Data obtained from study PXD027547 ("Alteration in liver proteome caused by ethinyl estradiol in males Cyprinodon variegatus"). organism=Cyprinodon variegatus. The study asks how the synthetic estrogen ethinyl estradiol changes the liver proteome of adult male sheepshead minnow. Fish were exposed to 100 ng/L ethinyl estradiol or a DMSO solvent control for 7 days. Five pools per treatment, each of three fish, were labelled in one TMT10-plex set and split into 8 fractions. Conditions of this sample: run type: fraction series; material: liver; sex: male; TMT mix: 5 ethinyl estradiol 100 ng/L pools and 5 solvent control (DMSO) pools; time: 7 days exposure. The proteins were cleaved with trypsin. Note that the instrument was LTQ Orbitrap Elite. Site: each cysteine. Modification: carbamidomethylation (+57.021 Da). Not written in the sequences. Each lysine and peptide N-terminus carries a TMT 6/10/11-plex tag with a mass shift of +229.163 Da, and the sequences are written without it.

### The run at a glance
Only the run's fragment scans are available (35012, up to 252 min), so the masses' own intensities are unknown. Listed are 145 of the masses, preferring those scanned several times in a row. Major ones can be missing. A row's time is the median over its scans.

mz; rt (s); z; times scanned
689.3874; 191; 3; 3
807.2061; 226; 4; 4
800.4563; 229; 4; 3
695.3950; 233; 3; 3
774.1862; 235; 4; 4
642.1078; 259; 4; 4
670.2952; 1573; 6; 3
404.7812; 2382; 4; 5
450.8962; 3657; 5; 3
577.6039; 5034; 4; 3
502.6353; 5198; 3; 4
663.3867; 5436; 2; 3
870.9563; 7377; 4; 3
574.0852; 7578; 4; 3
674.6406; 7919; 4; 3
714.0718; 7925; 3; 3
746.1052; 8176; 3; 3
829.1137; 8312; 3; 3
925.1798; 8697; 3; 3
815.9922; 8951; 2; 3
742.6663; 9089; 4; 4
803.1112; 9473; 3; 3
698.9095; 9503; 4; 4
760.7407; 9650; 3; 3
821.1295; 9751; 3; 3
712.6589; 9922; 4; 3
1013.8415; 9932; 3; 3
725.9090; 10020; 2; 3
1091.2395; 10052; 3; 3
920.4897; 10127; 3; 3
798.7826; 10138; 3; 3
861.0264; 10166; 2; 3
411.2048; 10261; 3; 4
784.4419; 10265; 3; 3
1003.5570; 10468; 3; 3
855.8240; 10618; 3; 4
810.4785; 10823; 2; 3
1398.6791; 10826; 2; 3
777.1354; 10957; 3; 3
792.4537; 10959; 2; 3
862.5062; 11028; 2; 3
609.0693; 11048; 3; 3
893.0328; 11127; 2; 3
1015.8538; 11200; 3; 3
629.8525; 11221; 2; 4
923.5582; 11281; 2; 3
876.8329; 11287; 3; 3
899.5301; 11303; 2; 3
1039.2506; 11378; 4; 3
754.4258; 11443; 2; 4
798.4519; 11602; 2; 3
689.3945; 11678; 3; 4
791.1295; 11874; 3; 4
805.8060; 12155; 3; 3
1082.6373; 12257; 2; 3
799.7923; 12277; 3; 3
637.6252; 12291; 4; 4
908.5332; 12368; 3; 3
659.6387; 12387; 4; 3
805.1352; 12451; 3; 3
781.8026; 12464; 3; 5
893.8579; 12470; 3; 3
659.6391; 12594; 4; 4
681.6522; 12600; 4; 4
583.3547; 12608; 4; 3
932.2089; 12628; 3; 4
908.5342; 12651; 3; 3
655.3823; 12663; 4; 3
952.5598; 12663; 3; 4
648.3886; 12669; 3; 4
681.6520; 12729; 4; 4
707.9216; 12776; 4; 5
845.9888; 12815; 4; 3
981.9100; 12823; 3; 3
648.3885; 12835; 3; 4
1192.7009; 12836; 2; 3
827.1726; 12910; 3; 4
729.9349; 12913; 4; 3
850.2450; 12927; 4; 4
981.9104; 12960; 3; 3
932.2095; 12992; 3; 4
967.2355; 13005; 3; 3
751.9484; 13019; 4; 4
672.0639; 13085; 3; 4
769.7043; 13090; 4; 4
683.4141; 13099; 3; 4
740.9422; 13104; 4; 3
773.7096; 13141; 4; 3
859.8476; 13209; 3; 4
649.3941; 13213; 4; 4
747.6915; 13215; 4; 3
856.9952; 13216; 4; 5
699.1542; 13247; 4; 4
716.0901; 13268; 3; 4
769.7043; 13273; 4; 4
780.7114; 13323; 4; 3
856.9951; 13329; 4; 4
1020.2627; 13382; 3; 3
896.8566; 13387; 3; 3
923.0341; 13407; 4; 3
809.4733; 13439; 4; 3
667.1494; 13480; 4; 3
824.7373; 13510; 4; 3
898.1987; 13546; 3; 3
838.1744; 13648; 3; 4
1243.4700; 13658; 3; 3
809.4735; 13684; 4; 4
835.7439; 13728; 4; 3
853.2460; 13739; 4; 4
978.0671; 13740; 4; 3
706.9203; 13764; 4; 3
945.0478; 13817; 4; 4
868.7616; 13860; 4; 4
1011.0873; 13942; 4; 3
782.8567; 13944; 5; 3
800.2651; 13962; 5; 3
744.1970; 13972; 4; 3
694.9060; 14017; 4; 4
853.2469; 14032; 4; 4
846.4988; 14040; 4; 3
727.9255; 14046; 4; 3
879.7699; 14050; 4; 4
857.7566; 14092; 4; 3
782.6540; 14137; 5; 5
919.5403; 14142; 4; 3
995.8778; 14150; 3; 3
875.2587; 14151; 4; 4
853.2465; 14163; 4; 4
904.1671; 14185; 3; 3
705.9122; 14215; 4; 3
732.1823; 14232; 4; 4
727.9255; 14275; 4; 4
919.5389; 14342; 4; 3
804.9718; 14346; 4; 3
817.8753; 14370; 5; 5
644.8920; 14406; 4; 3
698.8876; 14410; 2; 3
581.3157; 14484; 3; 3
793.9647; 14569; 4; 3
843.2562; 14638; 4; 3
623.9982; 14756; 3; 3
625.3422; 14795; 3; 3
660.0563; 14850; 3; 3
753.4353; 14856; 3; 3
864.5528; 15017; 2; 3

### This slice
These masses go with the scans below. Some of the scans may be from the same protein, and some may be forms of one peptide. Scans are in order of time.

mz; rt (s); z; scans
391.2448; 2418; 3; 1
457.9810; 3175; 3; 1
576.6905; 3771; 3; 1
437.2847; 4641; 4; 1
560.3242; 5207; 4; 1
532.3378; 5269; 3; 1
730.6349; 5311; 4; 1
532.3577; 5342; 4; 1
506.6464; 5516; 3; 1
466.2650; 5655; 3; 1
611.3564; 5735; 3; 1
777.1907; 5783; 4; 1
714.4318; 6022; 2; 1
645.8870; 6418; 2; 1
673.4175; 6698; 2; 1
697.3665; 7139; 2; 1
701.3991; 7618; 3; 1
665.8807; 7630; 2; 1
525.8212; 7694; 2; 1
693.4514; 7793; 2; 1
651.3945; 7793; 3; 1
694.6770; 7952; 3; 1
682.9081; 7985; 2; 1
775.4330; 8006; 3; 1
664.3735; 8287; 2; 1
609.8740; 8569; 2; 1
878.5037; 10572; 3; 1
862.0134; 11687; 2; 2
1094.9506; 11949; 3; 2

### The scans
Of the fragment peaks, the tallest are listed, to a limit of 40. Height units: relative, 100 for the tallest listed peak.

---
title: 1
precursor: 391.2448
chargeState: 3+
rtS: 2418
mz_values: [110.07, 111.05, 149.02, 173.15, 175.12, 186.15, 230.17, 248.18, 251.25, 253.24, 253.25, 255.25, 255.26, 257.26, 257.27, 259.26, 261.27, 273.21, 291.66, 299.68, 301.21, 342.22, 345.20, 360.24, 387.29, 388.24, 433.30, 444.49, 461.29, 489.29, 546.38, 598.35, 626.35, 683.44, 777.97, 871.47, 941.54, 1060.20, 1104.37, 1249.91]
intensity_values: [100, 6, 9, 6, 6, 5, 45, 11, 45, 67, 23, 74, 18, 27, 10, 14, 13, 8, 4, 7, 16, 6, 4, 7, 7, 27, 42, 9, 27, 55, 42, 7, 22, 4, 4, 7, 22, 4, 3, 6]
Proposed peptide: ASTHLGK
Match probability: 0.20
Next best: ASTLHGK 0.05
Two adjacent residues could be the other way round.
Labelled peaks under the best match:
110.07,imm H
230.17,whole tag
273.21,a1+
301.21,b1+
342.22,y4++
360.24,a2+
388.24,b2+
433.30,y2+
461.29,a3+
489.29,b3+
546.38,y3+
598.35,a4+
626.35,b4+
683.44,y4+

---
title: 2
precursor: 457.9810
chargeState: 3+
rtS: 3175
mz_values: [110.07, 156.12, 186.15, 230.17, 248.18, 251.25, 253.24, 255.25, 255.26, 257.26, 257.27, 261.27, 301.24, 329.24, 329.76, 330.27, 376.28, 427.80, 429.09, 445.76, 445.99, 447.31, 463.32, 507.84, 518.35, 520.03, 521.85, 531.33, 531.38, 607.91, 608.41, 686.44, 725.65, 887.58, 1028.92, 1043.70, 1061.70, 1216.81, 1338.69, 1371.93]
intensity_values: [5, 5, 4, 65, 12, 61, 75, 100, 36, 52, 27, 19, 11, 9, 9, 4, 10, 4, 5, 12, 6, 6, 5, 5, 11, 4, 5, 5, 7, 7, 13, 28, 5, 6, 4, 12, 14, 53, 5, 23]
Proposed peptide: VKPAAAK
Match probability: 0.90
Labelled peaks:
230.17,whole tag
301.24,a1+
329.24,b1+
376.28,y1+
427.80,b4++
447.31,y2+
463.32,b5++
518.35,y3+
686.44,y5+
1043.70,y6+
1371.93,p+

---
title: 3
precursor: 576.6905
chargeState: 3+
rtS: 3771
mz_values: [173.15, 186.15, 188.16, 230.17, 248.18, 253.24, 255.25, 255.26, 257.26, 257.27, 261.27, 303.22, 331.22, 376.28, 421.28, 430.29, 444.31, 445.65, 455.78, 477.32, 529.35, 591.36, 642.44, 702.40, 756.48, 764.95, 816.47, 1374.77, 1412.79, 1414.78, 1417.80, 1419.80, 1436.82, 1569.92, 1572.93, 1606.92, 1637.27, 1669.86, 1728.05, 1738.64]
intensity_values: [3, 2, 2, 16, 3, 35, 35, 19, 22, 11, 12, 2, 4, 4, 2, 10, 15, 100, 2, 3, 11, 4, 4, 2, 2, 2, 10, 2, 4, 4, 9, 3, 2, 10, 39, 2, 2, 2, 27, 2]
Proposed peptide: TVVLNRPQNTK
Match probability: 0.90
Labelled peaks:
230.17,whole tag
303.22,a1+
331.22,b1+
376.28,y1+
430.29,b2+
477.32,y2+
529.35,b3+
591.36,y3+
642.44,b4+
702.40,y4-NH3+
756.48,b5+
816.47,y5+
1728.05,p+

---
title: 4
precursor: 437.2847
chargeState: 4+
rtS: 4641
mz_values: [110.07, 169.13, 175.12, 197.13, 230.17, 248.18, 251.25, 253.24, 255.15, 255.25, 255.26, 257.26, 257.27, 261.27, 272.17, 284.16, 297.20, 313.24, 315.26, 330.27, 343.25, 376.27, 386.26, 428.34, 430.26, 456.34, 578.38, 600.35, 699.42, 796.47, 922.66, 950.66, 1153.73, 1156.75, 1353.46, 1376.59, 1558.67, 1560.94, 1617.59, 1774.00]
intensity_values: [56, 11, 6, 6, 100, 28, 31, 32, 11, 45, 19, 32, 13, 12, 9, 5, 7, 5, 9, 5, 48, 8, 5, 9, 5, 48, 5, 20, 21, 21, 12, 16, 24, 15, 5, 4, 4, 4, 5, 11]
Proposed peptide: LIHKPVSLQPR
Match probability: 0.99
Labelled peaks:
110.07,imm H
169.13,int PV-CO
175.12,y1+
197.13,int PV
230.17,whole tag
255.15,y2-NH3+
272.17,y2+
284.16,int PVS
297.20,b3++
315.26,a1+
343.25,b1+
428.34,a2+
456.34,b2+
600.35,y5+
699.42,y6+
796.47,y7+
922.66,a4+
950.66,b4+
1153.73,y8+

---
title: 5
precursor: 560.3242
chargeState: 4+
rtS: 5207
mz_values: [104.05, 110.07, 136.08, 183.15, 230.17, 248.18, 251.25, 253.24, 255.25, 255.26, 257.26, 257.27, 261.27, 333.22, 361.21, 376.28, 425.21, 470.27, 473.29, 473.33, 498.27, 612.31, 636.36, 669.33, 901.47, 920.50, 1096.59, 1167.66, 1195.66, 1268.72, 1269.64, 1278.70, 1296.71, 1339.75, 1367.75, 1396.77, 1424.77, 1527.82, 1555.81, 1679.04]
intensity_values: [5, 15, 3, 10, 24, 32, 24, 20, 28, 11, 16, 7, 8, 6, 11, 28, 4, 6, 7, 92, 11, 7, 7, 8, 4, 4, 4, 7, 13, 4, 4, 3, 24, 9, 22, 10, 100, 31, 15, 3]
Proposed peptide: SGVYQHVTGGVLGGHAIK
Match probability: 0.60
Labelled peaks:
110.07,imm H
136.08,imm Y
230.17,whole tag
376.28,y1+
473.29,b3+
636.36,b4+
901.47,b6+
1296.71,b11-H2O+

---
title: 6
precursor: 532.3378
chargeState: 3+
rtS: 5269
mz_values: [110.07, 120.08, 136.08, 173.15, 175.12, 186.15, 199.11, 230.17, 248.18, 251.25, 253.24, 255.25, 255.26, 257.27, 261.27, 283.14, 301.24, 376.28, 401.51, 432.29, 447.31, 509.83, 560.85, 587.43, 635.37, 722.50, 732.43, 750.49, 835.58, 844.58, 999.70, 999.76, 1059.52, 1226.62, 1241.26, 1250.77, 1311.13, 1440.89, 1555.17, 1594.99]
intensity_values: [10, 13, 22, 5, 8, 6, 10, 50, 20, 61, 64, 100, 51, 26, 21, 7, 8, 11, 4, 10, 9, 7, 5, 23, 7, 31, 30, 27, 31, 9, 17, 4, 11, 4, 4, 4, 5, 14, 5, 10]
Proposed peptide: KYLPGMAK
Match probability: 0.99
Labelled peaks:
136.08,imm Y
230.17,whole tag
376.28,y1+
432.29,b3++
447.31,y2+
587.43,b1+
635.37,y4+
722.50,a2+
732.43,y5+
750.49,b2+
835.58,a3+
1594.99,p+

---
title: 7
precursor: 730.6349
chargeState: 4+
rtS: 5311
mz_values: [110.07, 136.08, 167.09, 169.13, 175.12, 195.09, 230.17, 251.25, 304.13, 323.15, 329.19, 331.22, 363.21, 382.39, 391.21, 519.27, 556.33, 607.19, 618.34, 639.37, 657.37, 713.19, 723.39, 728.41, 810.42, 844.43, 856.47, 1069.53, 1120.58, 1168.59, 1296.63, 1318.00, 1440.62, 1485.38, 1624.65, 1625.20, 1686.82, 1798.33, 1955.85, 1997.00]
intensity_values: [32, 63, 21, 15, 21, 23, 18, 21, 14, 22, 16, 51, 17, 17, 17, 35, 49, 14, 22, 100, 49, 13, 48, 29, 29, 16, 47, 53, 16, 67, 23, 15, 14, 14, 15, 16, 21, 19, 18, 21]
Proposed peptide: TPQTAAGYTIPVGHQVCVSPTVNHR
Match probability: 0.99
Labelled peaks:
110.07,imm H
136.08,imm Y
167.09,int GH-CO
175.12,y1+
195.09,int GH
230.17,whole tag
323.15,int GHQ
331.22,b1+
391.21,int PVGH
519.27,int PVGHQ
556.33,b3+
618.34,int PVGHQV
639.37,b4-H2O+
657.37,b4+
723.39,y6+
728.41,b5+
810.42,y7+
856.47,b7+
1120.58,b9+
1168.59,y10+
1296.63,y11+

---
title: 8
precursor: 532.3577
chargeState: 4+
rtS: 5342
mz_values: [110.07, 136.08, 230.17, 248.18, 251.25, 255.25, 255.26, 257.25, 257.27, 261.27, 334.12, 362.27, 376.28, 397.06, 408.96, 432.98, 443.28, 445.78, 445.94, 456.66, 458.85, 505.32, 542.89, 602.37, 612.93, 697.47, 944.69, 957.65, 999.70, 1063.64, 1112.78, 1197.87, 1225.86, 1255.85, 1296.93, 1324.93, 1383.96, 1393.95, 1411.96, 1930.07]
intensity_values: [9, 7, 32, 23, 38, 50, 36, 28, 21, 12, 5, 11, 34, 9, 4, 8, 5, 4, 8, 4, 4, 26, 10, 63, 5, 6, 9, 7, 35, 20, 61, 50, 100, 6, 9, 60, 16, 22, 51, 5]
Proposed peptide: KKPALVSLPEK
Match probability: 0.99
Labelled peaks:
230.17,whole tag
376.28,y1+
505.32,y2+
602.37,y3+
697.47,b7-H2O++
944.69,b2+
1112.78,b4+
1197.87,a5+
1225.86,b5+
1296.93,a6+
1324.93,b6+
1383.96,a7+
1393.95,b7-H2O+
1411.96,b7+

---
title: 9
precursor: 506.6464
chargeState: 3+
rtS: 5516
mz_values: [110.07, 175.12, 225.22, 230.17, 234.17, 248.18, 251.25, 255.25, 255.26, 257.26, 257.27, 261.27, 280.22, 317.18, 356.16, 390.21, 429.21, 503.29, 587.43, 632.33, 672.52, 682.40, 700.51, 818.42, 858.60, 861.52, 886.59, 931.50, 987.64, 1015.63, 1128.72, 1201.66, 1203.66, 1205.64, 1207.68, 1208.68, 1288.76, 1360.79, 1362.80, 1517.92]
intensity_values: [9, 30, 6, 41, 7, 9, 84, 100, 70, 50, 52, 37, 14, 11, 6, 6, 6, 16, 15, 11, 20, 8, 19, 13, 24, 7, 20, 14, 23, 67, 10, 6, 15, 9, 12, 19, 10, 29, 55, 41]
Proposed peptide: KLWEISQR
Match probability: 0.99
Labelled peaks:
175.12,y1+
230.17,whole tag
390.21,y3+
429.21,int LWE
503.29,y4+
587.43,b1+
632.33,y5+
672.52,a2+
700.51,b2+
818.42,y6+
858.60,a3+
886.59,b3+
931.50,y7+
987.64,a4+
1015.63,b4+
1128.72,b5+
1517.92,p+

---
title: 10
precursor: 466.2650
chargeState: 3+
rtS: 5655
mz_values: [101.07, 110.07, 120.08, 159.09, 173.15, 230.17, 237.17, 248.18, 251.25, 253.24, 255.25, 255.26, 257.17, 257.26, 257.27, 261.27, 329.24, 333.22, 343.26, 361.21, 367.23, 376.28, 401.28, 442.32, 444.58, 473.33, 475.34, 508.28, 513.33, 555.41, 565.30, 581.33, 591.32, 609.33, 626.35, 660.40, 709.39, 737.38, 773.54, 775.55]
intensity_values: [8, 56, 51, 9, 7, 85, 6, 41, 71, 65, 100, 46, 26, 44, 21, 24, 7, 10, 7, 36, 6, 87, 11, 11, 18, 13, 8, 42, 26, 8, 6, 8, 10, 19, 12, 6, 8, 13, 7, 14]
Proposed peptide: MFTQFHK
Match probability: 0.95
Labelled peaks:
101.07,imm Q
110.07,imm H
120.08,imm F
230.17,whole tag
257.17,y2++
333.22,a1+
361.21,b1+
376.28,y1+
508.28,b2+
513.33,y2+
581.33,a3+
591.32,b3-H2O+
609.33,b3+
660.40,y3+
709.39,a4+
737.38,b4+

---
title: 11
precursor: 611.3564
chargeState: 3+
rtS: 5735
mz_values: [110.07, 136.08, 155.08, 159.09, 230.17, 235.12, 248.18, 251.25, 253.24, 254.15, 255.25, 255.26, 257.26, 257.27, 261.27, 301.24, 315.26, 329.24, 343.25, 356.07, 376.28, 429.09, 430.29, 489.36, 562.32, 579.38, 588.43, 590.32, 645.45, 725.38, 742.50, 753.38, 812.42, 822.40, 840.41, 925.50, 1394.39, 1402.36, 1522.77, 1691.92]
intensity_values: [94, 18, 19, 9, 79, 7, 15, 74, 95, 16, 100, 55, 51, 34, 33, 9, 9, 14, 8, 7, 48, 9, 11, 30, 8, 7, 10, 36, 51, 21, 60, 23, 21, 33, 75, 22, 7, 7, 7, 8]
Proposed peptide: VTCYSLHPGVIK
Match probability: 0.99
Labelled peaks:
110.07,imm H
136.08,imm Y
155.08,int PG
230.17,whole tag
235.12,int HP
254.15,int PGV
301.24,a1+
329.24,b1+
376.28,y1+
430.29,b2+
489.36,y2+
562.32,a3+
588.43,y3+
590.32,b3+
645.45,y4+
725.38,a4+
742.50,y5+
753.38,b4+
812.42,a5+
822.40,b5-H2O+
840.41,b5+

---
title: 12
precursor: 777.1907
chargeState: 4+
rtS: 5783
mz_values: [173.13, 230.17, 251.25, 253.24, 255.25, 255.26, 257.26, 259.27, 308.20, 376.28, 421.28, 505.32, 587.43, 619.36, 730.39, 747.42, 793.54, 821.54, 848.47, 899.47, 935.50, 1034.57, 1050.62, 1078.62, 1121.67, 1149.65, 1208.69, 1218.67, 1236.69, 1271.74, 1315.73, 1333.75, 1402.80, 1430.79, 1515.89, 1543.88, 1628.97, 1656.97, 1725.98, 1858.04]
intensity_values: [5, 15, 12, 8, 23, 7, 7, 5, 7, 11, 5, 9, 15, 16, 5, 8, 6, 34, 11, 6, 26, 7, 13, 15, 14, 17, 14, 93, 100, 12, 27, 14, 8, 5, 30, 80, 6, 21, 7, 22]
Proposed peptide: KPHPCASPPLLSGGLTVSTQNEK
Match probability: 0.99
Labelled peaks:
230.17,whole tag
308.20,int PPL
376.28,y1+
421.28,int PPLL
505.32,y2+
587.43,b1+
619.36,y3+
730.39,y4-NH3+
747.42,y4+
793.54,a3+
821.54,b3+
848.47,y5+
935.50,y6+
1034.57,y7+
1050.62,a5+
1078.62,b5+
1121.67,a6+
1149.65,b6+
1218.67,b7-H2O+
1236.69,b7+
1315.73,b8-H2O+
1333.75,b8+
1402.80,a9+
1430.79,b9+
1515.89,a10+
1543.88,b10+
1628.97,a11+
1656.97,b11+
1725.98,b12-H2O+
1858.04,b14+

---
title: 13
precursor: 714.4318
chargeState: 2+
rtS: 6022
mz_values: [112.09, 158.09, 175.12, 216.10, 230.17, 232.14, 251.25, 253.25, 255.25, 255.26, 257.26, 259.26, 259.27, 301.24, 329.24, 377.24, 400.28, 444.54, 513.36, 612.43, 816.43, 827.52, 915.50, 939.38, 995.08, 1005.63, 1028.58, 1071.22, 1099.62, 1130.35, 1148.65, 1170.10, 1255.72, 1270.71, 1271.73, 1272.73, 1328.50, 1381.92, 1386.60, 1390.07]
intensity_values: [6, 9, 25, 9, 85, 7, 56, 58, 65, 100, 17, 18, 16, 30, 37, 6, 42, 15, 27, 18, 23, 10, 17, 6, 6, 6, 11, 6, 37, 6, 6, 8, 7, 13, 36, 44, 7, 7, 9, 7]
Proposed peptide: VALVTGGAQGIGR
Match probability: 0.99
Labelled peaks:
112.09,imm R-NH3
158.09,y1-NH3+
175.12,y1+
216.10,int TGG
230.17,whole tag
232.14,y2+
301.24,a1+
329.24,b1+
400.28,b2+
513.36,b3+
612.43,b4+
816.43,y9+
827.52,b7+
915.50,y10+
1028.58,y11+
1099.62,y12+

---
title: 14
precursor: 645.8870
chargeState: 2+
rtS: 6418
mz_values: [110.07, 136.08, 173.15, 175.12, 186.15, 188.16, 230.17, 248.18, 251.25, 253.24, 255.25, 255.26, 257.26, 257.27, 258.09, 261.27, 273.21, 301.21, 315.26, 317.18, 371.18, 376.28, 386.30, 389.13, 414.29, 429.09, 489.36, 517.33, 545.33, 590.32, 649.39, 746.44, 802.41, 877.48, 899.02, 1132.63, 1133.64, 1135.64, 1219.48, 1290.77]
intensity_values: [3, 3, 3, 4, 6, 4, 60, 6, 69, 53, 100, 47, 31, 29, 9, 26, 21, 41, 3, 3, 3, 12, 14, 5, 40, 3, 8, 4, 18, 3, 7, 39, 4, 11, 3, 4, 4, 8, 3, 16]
Proposed peptide: AIMPCIK
Match probability: 0.99
Labelled peaks:
230.17,whole tag
273.21,a1+
301.21,b1+
371.18,int PCI
376.28,y1+
386.30,a2+
389.13,int MPC
414.29,b2+
489.36,y2+
517.33,a3+
545.33,b3+
649.39,y3+
746.44,y4+
802.41,b5+
877.48,y5+
1290.77,p+

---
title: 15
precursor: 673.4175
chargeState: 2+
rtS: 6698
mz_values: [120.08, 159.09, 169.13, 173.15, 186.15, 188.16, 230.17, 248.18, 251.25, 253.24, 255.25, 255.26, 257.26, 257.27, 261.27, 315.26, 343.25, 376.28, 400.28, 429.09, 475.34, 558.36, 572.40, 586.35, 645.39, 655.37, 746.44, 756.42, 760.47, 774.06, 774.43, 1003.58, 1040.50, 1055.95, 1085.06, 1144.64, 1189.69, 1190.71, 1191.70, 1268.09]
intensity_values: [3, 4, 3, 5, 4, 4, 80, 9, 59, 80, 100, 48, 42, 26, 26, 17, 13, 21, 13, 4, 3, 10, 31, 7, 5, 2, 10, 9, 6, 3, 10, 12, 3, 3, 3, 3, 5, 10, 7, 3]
Proposed peptide: LGWSTPVK
Match probability: 0.99
Labelled peaks:
159.09,imm W
230.17,whole tag
315.26,a1+
343.25,b1+
376.28,y1+
400.28,b2+
475.34,y2+
558.36,a3+
572.40,y3+
586.35,b3+
746.44,a5+
756.42,b5-H2O+
760.47,y5+
774.43,b5+
1003.58,y7+

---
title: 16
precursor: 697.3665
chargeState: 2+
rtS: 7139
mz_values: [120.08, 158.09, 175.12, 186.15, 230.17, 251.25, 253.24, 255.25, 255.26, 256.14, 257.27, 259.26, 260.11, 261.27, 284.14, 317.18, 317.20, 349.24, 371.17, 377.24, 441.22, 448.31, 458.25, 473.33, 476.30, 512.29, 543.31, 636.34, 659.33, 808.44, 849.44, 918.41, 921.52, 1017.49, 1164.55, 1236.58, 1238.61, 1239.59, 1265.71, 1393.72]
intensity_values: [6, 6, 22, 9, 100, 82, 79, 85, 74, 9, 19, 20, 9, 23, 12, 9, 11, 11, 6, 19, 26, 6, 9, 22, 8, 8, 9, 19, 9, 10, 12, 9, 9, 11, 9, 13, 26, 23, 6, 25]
Proposed peptide: FVCVGGSPWR
Match probability: 0.99
Labelled peaks:
120.08,imm F
158.09,y1-NH3+
175.12,y1+
230.17,whole tag
349.24,a1+
377.24,b1+
441.22,y3-NH3+
448.31,a2+
458.25,y3+
476.30,b2+
636.34,b3+
659.33,y6+
849.44,b6+
918.41,y8+
1017.49,y9+
1393.72,p+

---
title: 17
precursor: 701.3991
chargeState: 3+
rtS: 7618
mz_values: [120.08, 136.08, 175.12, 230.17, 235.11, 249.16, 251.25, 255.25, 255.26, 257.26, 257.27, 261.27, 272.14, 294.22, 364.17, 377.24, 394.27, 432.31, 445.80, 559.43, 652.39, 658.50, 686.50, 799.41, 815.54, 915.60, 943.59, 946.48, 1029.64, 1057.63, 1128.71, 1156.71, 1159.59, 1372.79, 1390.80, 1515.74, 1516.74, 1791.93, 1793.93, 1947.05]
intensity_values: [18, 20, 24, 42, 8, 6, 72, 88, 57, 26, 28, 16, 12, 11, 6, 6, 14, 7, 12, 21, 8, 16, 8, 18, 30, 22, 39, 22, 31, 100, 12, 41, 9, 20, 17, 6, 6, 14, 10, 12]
Proposed peptide: KVEQNVFSFYLNR
Match probability: 0.99
Labelled peaks:
120.08,imm F
136.08,imm Y
175.12,y1+
230.17,whole tag
235.11,int FS
272.14,y2-NH3+
294.22,b1++
559.43,a1+
652.39,b7++
658.50,a2+
686.50,b2+
799.41,y6+
815.54,b3+
915.60,a4+
943.59,b4+
946.48,y7+
1029.64,a5+
1057.63,b5+
1128.71,a6+
1156.71,b6+
1159.59,y9+
1372.79,b8-H2O+
1390.80,b8+

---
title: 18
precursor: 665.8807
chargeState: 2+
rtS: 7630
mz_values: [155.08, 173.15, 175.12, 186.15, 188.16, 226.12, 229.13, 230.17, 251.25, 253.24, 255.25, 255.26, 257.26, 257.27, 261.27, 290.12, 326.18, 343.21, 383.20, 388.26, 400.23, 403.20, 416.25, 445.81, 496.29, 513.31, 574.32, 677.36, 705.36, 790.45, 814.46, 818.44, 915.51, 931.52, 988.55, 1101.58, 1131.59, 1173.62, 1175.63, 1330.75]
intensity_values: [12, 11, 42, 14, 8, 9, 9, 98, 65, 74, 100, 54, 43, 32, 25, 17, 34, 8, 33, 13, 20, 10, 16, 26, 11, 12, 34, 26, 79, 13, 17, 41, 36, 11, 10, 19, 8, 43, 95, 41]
Proposed peptide: WTGMIIGPAR
Match probability: 0.99
Labelled peaks:
175.12,y1+
226.12,int GPA
229.13,y2-NH3+
230.17,whole tag
290.12,int TGM
326.18,y3-NH3+
343.21,y3+
383.20,y4-NH3+
388.26,a1+
400.23,y4+
403.20,int TGMI
416.25,b1+
496.29,y5-NH3+
513.31,y5+
574.32,b3+
677.36,a4+
705.36,b4+
790.45,a5+
814.46,y8+
818.44,b5+
915.51,y9+
931.52,b6+
988.55,b7+
1330.75,p+

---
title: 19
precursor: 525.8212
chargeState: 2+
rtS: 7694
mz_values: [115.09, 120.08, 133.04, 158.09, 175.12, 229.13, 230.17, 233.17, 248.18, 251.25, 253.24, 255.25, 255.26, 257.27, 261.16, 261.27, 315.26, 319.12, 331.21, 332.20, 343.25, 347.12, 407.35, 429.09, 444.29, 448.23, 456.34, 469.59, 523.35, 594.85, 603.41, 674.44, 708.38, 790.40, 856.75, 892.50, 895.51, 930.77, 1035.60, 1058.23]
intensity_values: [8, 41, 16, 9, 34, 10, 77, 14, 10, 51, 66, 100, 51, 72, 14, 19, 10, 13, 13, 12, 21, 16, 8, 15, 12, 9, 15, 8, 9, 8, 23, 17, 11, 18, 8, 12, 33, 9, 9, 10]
Proposed peptide: ILFAMAR
Match probability: 0.45
Next best: IIFAMAR 0.45
The I/L forms fit the peaks equally well.
Labelled peaks under the best match:
120.08,imm F
158.09,y1-NH3+
175.12,y1+
229.13,y2-NH3+
230.17,whole tag
315.26,a1+
332.20,int LFA
343.25,b1+
448.23,y4+
456.34,b2+
603.41,b3+
674.44,b4+
708.38,y6+

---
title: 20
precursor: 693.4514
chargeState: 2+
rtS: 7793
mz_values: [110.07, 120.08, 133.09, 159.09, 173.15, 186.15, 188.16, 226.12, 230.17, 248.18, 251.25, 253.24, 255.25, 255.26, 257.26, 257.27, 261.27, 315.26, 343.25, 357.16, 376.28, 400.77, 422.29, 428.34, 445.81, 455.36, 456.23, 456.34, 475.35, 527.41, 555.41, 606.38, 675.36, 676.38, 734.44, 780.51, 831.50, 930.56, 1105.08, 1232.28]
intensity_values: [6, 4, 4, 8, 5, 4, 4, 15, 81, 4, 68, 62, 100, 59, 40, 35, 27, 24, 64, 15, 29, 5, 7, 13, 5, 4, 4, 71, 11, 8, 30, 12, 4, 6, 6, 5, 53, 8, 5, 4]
Proposed peptide: LLVPQMVK
Match probability: 0.99
Labelled peaks:
230.17,whole tag
315.26,a1+
343.25,b1+
357.16,int PQM
376.28,y1+
428.34,a2+
456.23,int VPQM
456.34,b2+
475.35,y2+
527.41,a3+
555.41,b3+
606.38,y3+
734.44,y4+
780.51,b5+
831.50,y5+
930.56,y6+

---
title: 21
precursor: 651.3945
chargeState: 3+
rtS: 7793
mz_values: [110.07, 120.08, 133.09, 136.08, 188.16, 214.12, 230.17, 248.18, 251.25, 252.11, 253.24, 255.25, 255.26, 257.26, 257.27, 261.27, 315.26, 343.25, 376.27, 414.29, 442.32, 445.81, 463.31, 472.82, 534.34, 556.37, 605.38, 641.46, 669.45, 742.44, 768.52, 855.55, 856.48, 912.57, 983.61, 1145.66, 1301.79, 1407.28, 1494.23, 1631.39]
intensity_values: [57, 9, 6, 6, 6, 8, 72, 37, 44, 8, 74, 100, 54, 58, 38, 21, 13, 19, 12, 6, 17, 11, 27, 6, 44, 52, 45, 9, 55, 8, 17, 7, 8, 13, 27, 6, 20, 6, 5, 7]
Proposed peptide: IVNIVSGALNHAASK
Match probability: 0.99
Labelled peaks:
110.07,imm H
214.12,int VN
230.17,whole tag
252.11,int NH
315.26,a1+
343.25,b1+
376.27,y1+
442.32,b2+
463.31,y2+
534.34,y3+
556.37,b3+
605.38,y4+
641.46,a4+
669.45,b4+
742.44,y5+
768.52,b5+
855.55,b6+
856.48,y6+
912.57,b7+
983.61,b8+

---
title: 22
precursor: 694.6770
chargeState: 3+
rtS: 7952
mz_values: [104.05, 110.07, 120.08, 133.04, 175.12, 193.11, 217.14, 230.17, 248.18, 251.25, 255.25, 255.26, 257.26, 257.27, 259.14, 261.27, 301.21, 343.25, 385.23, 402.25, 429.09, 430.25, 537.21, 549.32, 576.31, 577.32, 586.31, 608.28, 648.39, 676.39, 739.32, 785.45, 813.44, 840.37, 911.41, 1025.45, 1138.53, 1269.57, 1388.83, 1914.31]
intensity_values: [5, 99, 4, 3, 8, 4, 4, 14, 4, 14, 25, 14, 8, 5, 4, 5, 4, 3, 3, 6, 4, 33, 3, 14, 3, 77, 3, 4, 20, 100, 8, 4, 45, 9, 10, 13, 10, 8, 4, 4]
Proposed peptide: AEFVHMLNATMCATTR
Match probability: 0.99
Labelled peaks:
104.05,imm M
110.07,imm H
120.08,imm F
133.04,imm C(cam)
175.12,y1+
230.17,whole tag
259.14,y2-NH3+
301.21,b1+
402.25,a2+
430.25,b2+
549.32,a3+
577.32,b3+
586.31,b8++
608.28,y5+
648.39,a4+
676.39,b4+
739.32,y6+
785.45,a5+
813.44,b5+
840.37,y7+
911.41,y8+
1025.45,y9+
1138.53,y10+
1269.57,y11+

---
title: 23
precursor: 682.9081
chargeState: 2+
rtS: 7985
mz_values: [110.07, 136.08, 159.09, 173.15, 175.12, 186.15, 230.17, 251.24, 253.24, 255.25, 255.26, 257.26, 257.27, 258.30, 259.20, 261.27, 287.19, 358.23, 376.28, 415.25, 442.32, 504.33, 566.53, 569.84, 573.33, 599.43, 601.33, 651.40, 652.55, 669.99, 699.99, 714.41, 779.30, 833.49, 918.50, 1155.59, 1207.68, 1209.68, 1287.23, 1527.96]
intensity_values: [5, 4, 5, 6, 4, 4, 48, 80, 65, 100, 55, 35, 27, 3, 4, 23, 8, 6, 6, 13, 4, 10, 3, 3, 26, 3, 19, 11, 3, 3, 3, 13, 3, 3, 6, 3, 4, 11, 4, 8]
Proposed peptide: GAGWLFGAK
Match probability: 0.99
Labelled peaks:
159.09,imm W
230.17,whole tag
259.20,a1+
287.19,b1+
358.23,b2+
376.28,y1+
415.25,b3+
504.33,y3+
573.33,a4+
601.33,b4+
651.40,y4+
714.41,b5+
918.50,b7+

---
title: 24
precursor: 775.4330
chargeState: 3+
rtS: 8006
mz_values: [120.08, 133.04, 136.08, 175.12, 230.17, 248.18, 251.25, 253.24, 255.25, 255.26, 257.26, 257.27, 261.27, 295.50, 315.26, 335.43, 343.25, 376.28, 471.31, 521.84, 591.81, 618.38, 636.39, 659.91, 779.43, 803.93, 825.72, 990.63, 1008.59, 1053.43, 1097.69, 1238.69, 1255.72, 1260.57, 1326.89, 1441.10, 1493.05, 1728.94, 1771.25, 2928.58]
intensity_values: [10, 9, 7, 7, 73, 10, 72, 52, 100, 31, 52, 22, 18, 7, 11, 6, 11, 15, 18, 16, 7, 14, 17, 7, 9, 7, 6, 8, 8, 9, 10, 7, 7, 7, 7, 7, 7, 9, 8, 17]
Proposed peptide: no peptide assigned

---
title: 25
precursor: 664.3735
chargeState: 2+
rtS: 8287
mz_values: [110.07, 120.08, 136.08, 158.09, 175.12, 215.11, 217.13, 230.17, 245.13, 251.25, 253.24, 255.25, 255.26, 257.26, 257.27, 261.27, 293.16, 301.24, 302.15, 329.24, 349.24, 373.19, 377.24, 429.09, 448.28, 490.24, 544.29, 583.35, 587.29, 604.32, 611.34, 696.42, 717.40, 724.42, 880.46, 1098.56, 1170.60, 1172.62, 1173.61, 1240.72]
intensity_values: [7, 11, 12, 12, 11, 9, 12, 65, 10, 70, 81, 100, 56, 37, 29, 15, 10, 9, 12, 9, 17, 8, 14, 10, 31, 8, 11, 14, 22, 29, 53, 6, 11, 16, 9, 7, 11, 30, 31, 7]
Proposed peptide: FAYIPFGAGR
Match probability: 0.99
Labelled peaks:
120.08,imm F
136.08,imm Y
158.09,y1-NH3+
175.12,y1+
215.11,y2-NH3+
230.17,whole tag
302.15,int PFG
349.24,a1+
373.19,int PFGA
377.24,b1+
448.28,b2+
490.24,y5-NH3+
583.35,a3+
587.29,y6-NH3+
604.32,y6+
611.34,b3+
717.40,y7+
724.42,b4+
880.46,y8+

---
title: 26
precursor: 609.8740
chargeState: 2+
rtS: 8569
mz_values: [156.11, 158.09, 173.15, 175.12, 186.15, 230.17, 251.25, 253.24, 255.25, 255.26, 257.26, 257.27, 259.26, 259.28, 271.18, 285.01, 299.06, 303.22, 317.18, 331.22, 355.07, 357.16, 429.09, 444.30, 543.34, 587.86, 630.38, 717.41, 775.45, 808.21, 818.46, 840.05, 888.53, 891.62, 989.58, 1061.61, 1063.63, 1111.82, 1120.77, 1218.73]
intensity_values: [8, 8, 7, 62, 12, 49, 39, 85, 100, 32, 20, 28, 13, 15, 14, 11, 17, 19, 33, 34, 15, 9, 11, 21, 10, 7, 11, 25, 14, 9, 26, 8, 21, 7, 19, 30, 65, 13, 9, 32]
Proposed peptide: TIWSTLLR
Match probability: 0.99
Labelled peaks:
158.09,y1-NH3+
175.12,y1+
230.17,whole tag
271.18,y2-NH3+
303.22,a1+
331.22,b1+
444.30,b2+
630.38,b3+
717.41,b4+
775.45,y6+
818.46,b5+
888.53,y7+
1218.73,p+

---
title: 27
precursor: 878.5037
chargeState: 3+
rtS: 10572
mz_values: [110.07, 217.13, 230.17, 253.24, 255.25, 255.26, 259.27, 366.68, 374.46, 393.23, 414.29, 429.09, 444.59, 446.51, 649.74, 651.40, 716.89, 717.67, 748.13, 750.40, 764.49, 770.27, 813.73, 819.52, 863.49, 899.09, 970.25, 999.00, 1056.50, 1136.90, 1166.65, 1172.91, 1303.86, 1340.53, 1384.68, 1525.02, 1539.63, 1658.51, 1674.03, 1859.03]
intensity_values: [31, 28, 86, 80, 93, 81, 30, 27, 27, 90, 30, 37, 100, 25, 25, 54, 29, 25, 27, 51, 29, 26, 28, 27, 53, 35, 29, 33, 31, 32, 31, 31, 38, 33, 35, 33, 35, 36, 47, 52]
Proposed peptide: YPPYIPSSIPFLGHAIAFGK
Match probability: 0.85
Labelled peaks:
110.07,imm H
230.17,whole tag
393.23,b1+
651.40,y4+
750.40,b4+
764.49,y5+
863.49,b5+

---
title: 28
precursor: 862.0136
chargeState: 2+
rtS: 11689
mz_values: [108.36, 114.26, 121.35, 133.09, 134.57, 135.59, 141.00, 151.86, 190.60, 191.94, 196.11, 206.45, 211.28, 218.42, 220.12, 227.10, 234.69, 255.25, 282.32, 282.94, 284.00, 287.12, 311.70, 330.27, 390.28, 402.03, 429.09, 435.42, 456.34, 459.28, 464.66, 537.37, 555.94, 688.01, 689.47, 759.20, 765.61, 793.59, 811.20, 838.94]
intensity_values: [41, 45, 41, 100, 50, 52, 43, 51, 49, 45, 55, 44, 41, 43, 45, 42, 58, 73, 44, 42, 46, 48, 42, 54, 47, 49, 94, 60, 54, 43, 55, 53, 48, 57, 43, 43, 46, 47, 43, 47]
Proposed peptide: not identified

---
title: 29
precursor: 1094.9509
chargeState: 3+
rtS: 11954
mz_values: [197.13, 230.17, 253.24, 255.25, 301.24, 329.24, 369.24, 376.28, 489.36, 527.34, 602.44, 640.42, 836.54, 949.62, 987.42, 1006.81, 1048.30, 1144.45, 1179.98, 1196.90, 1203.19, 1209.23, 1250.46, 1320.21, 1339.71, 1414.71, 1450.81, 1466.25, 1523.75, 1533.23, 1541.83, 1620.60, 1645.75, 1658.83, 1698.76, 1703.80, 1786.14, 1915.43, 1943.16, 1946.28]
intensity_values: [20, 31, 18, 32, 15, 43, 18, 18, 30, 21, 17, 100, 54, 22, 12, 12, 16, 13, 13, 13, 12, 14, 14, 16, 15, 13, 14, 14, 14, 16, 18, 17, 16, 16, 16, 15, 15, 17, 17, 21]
Proposed peptide: VPTLPVITFNVGGQTYSLTGDQYILK
Match probability: 0.90
Labelled peaks:
230.17,whole tag
301.24,a1+
329.24,b1+
376.28,y1+
489.36,y2+
527.34,b3+
602.44,y3+
640.42,b4+
836.54,b6+
949.62,b7+

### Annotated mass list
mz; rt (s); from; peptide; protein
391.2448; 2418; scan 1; ASTHLGK (only a guess); -
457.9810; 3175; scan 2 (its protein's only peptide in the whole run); VKPAAAK; Nucleolar and coiled-body phosphoprotein 1 (A0A3Q2DQP5) (rests on one peptide)
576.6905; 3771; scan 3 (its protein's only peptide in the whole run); TVVLNRPQNTK; Uncharacterized protein (A0A3Q2CME5) (rests on one peptide)
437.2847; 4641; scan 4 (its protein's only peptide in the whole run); LIHKPVSLQPR; Ubiquitin carboxyl-terminal hydrolase (A0A3Q2DKT5) (rests on one peptide)
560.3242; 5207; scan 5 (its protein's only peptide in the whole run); SGVYQHVTGGVLGGHAIK (uncertain); Cathepsin B (A0A3Q2EKC1), if the peptide is right (rests on one peptide)
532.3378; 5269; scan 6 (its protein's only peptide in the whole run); KYLPGMAK; Spermidine synthase (A0A3Q2FZ42) (rests on one peptide)
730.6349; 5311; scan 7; TPQTAAGYTIPVGHQVCVSPTVNHR; Lanosterol 14-alpha demethylase (A0A3Q2E4G2)
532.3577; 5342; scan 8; KKPALVSLPEK; Regulator of chromosome condensation 1 (A0A3Q2EF78)
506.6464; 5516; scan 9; KLWEISQR; Dehydrogenase/reductase 13 (A0A3Q2C8U6)
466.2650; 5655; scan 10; MFTQFHK; Haloacid dehalogenase-like hydrolase domain-containing 5 (A0A3Q2CB50)
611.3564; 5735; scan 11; VTCYSLHPGVIK; Dehydrogenase/reductase 13 (A0A3Q2C8U6)
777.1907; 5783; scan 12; KPHPCASPPLLSGGLTVSTQNEK; Ependymin-like (A0A3Q2CNJ9)
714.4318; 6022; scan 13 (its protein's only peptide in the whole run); VALVTGGAQGIGR; 15-hydroxyprostaglandin dehydrogenase [NAD(+)] (A0A3Q2CIT9) (rests on one peptide)
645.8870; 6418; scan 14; AIMPCIK; RNA helicase (A0A3Q2EFN2)
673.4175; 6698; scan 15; LGWSTPVK; Haloacid dehalogenase-like hydrolase domain-containing 5 (A0A3Q2CB50)
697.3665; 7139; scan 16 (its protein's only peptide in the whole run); FVCVGGSPWR; Uridine phosphorylase (A0A3Q2CTQ7) (rests on one peptide)
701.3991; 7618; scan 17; KVEQNVFSFYLNR; Cathepsin D (A0A3Q2FFT0)
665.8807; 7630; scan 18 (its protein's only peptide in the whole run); WTGMIIGPAR; Ubiquitin-conjugating enzyme E2 variant 2 (A0A3Q2E9C8) (rests on one peptide)
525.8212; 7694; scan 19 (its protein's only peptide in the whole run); ILFAMAR (I or L uncertain); Cationic amino acid transporter 2 (A0A3Q2DAA1) (rests on one peptide)
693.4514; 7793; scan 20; LLVPQMVK; Regulator of chromosome condensation 1 (A0A3Q2EF78)
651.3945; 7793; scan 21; IVNIVSGALNHAASK; Serine--tRNA ligase, cytoplasmic (A0A3Q2ECX2)
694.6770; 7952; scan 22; AEFVHMLNATMCATTR; Serine--tRNA ligase, cytoplasmic (A0A3Q2ECX2)
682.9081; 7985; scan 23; GAGWLFGAK; PPP6C
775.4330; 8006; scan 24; unknown; -
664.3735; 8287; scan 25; FAYIPFGAGR; Lanosterol 14-alpha demethylase (A0A3Q2E4G2)
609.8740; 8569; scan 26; TIWSTLLR; Lanosterol 14-alpha demethylase (A0A3Q2E4G2)
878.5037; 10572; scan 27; YPPYIPSSIPFLGHAIAFGK; Lanosterol 14-alpha demethylase (A0A3Q2E4G2)
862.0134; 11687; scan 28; unknown; -
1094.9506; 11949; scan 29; VPTLPVITFNVGGQTYSLTGDQYILK; Cathepsin D (A0A3Q2FFT0)

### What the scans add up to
- Scans 7, 25, 26 and 27: 4 peptides of Lanosterol 14-alpha demethylase (A0A3Q2E4G2). These scans cover residues 56-75, 382-406, 433-442 and 457-464 of its 499 residues.
- Scans 8 and 20: 2 peptides of Regulator of chromosome condensation 1 (A0A3Q2EF78). These scans cover residues 60-70 and 225-232 of its 417 residues.
- Scans 9 and 11: 2 peptides of Dehydrogenase/reductase 13 (A0A3Q2C8U6). These scans cover residues 247-258 and 328-335 of its 339 residues.
- Scans 10 and 15: 2 peptides of Haloacid dehalogenase-like hydrolase domain-containing 5 (A0A3Q2CB50). These scans cover residues 113-119 and 287-294 of its 437 residues.
- Scans 17 and 29: 2 peptides of Cathepsin D (A0A3Q2FFT0). These scans cover residues 209-221 and 318-343 of its 396 residues.
- Scans 21 and 22: 2 peptides of Serine--tRNA ligase, cytoplasmic (A0A3Q2ECX2). These scans cover residues 361-375 and 420-435 of its 512 residues.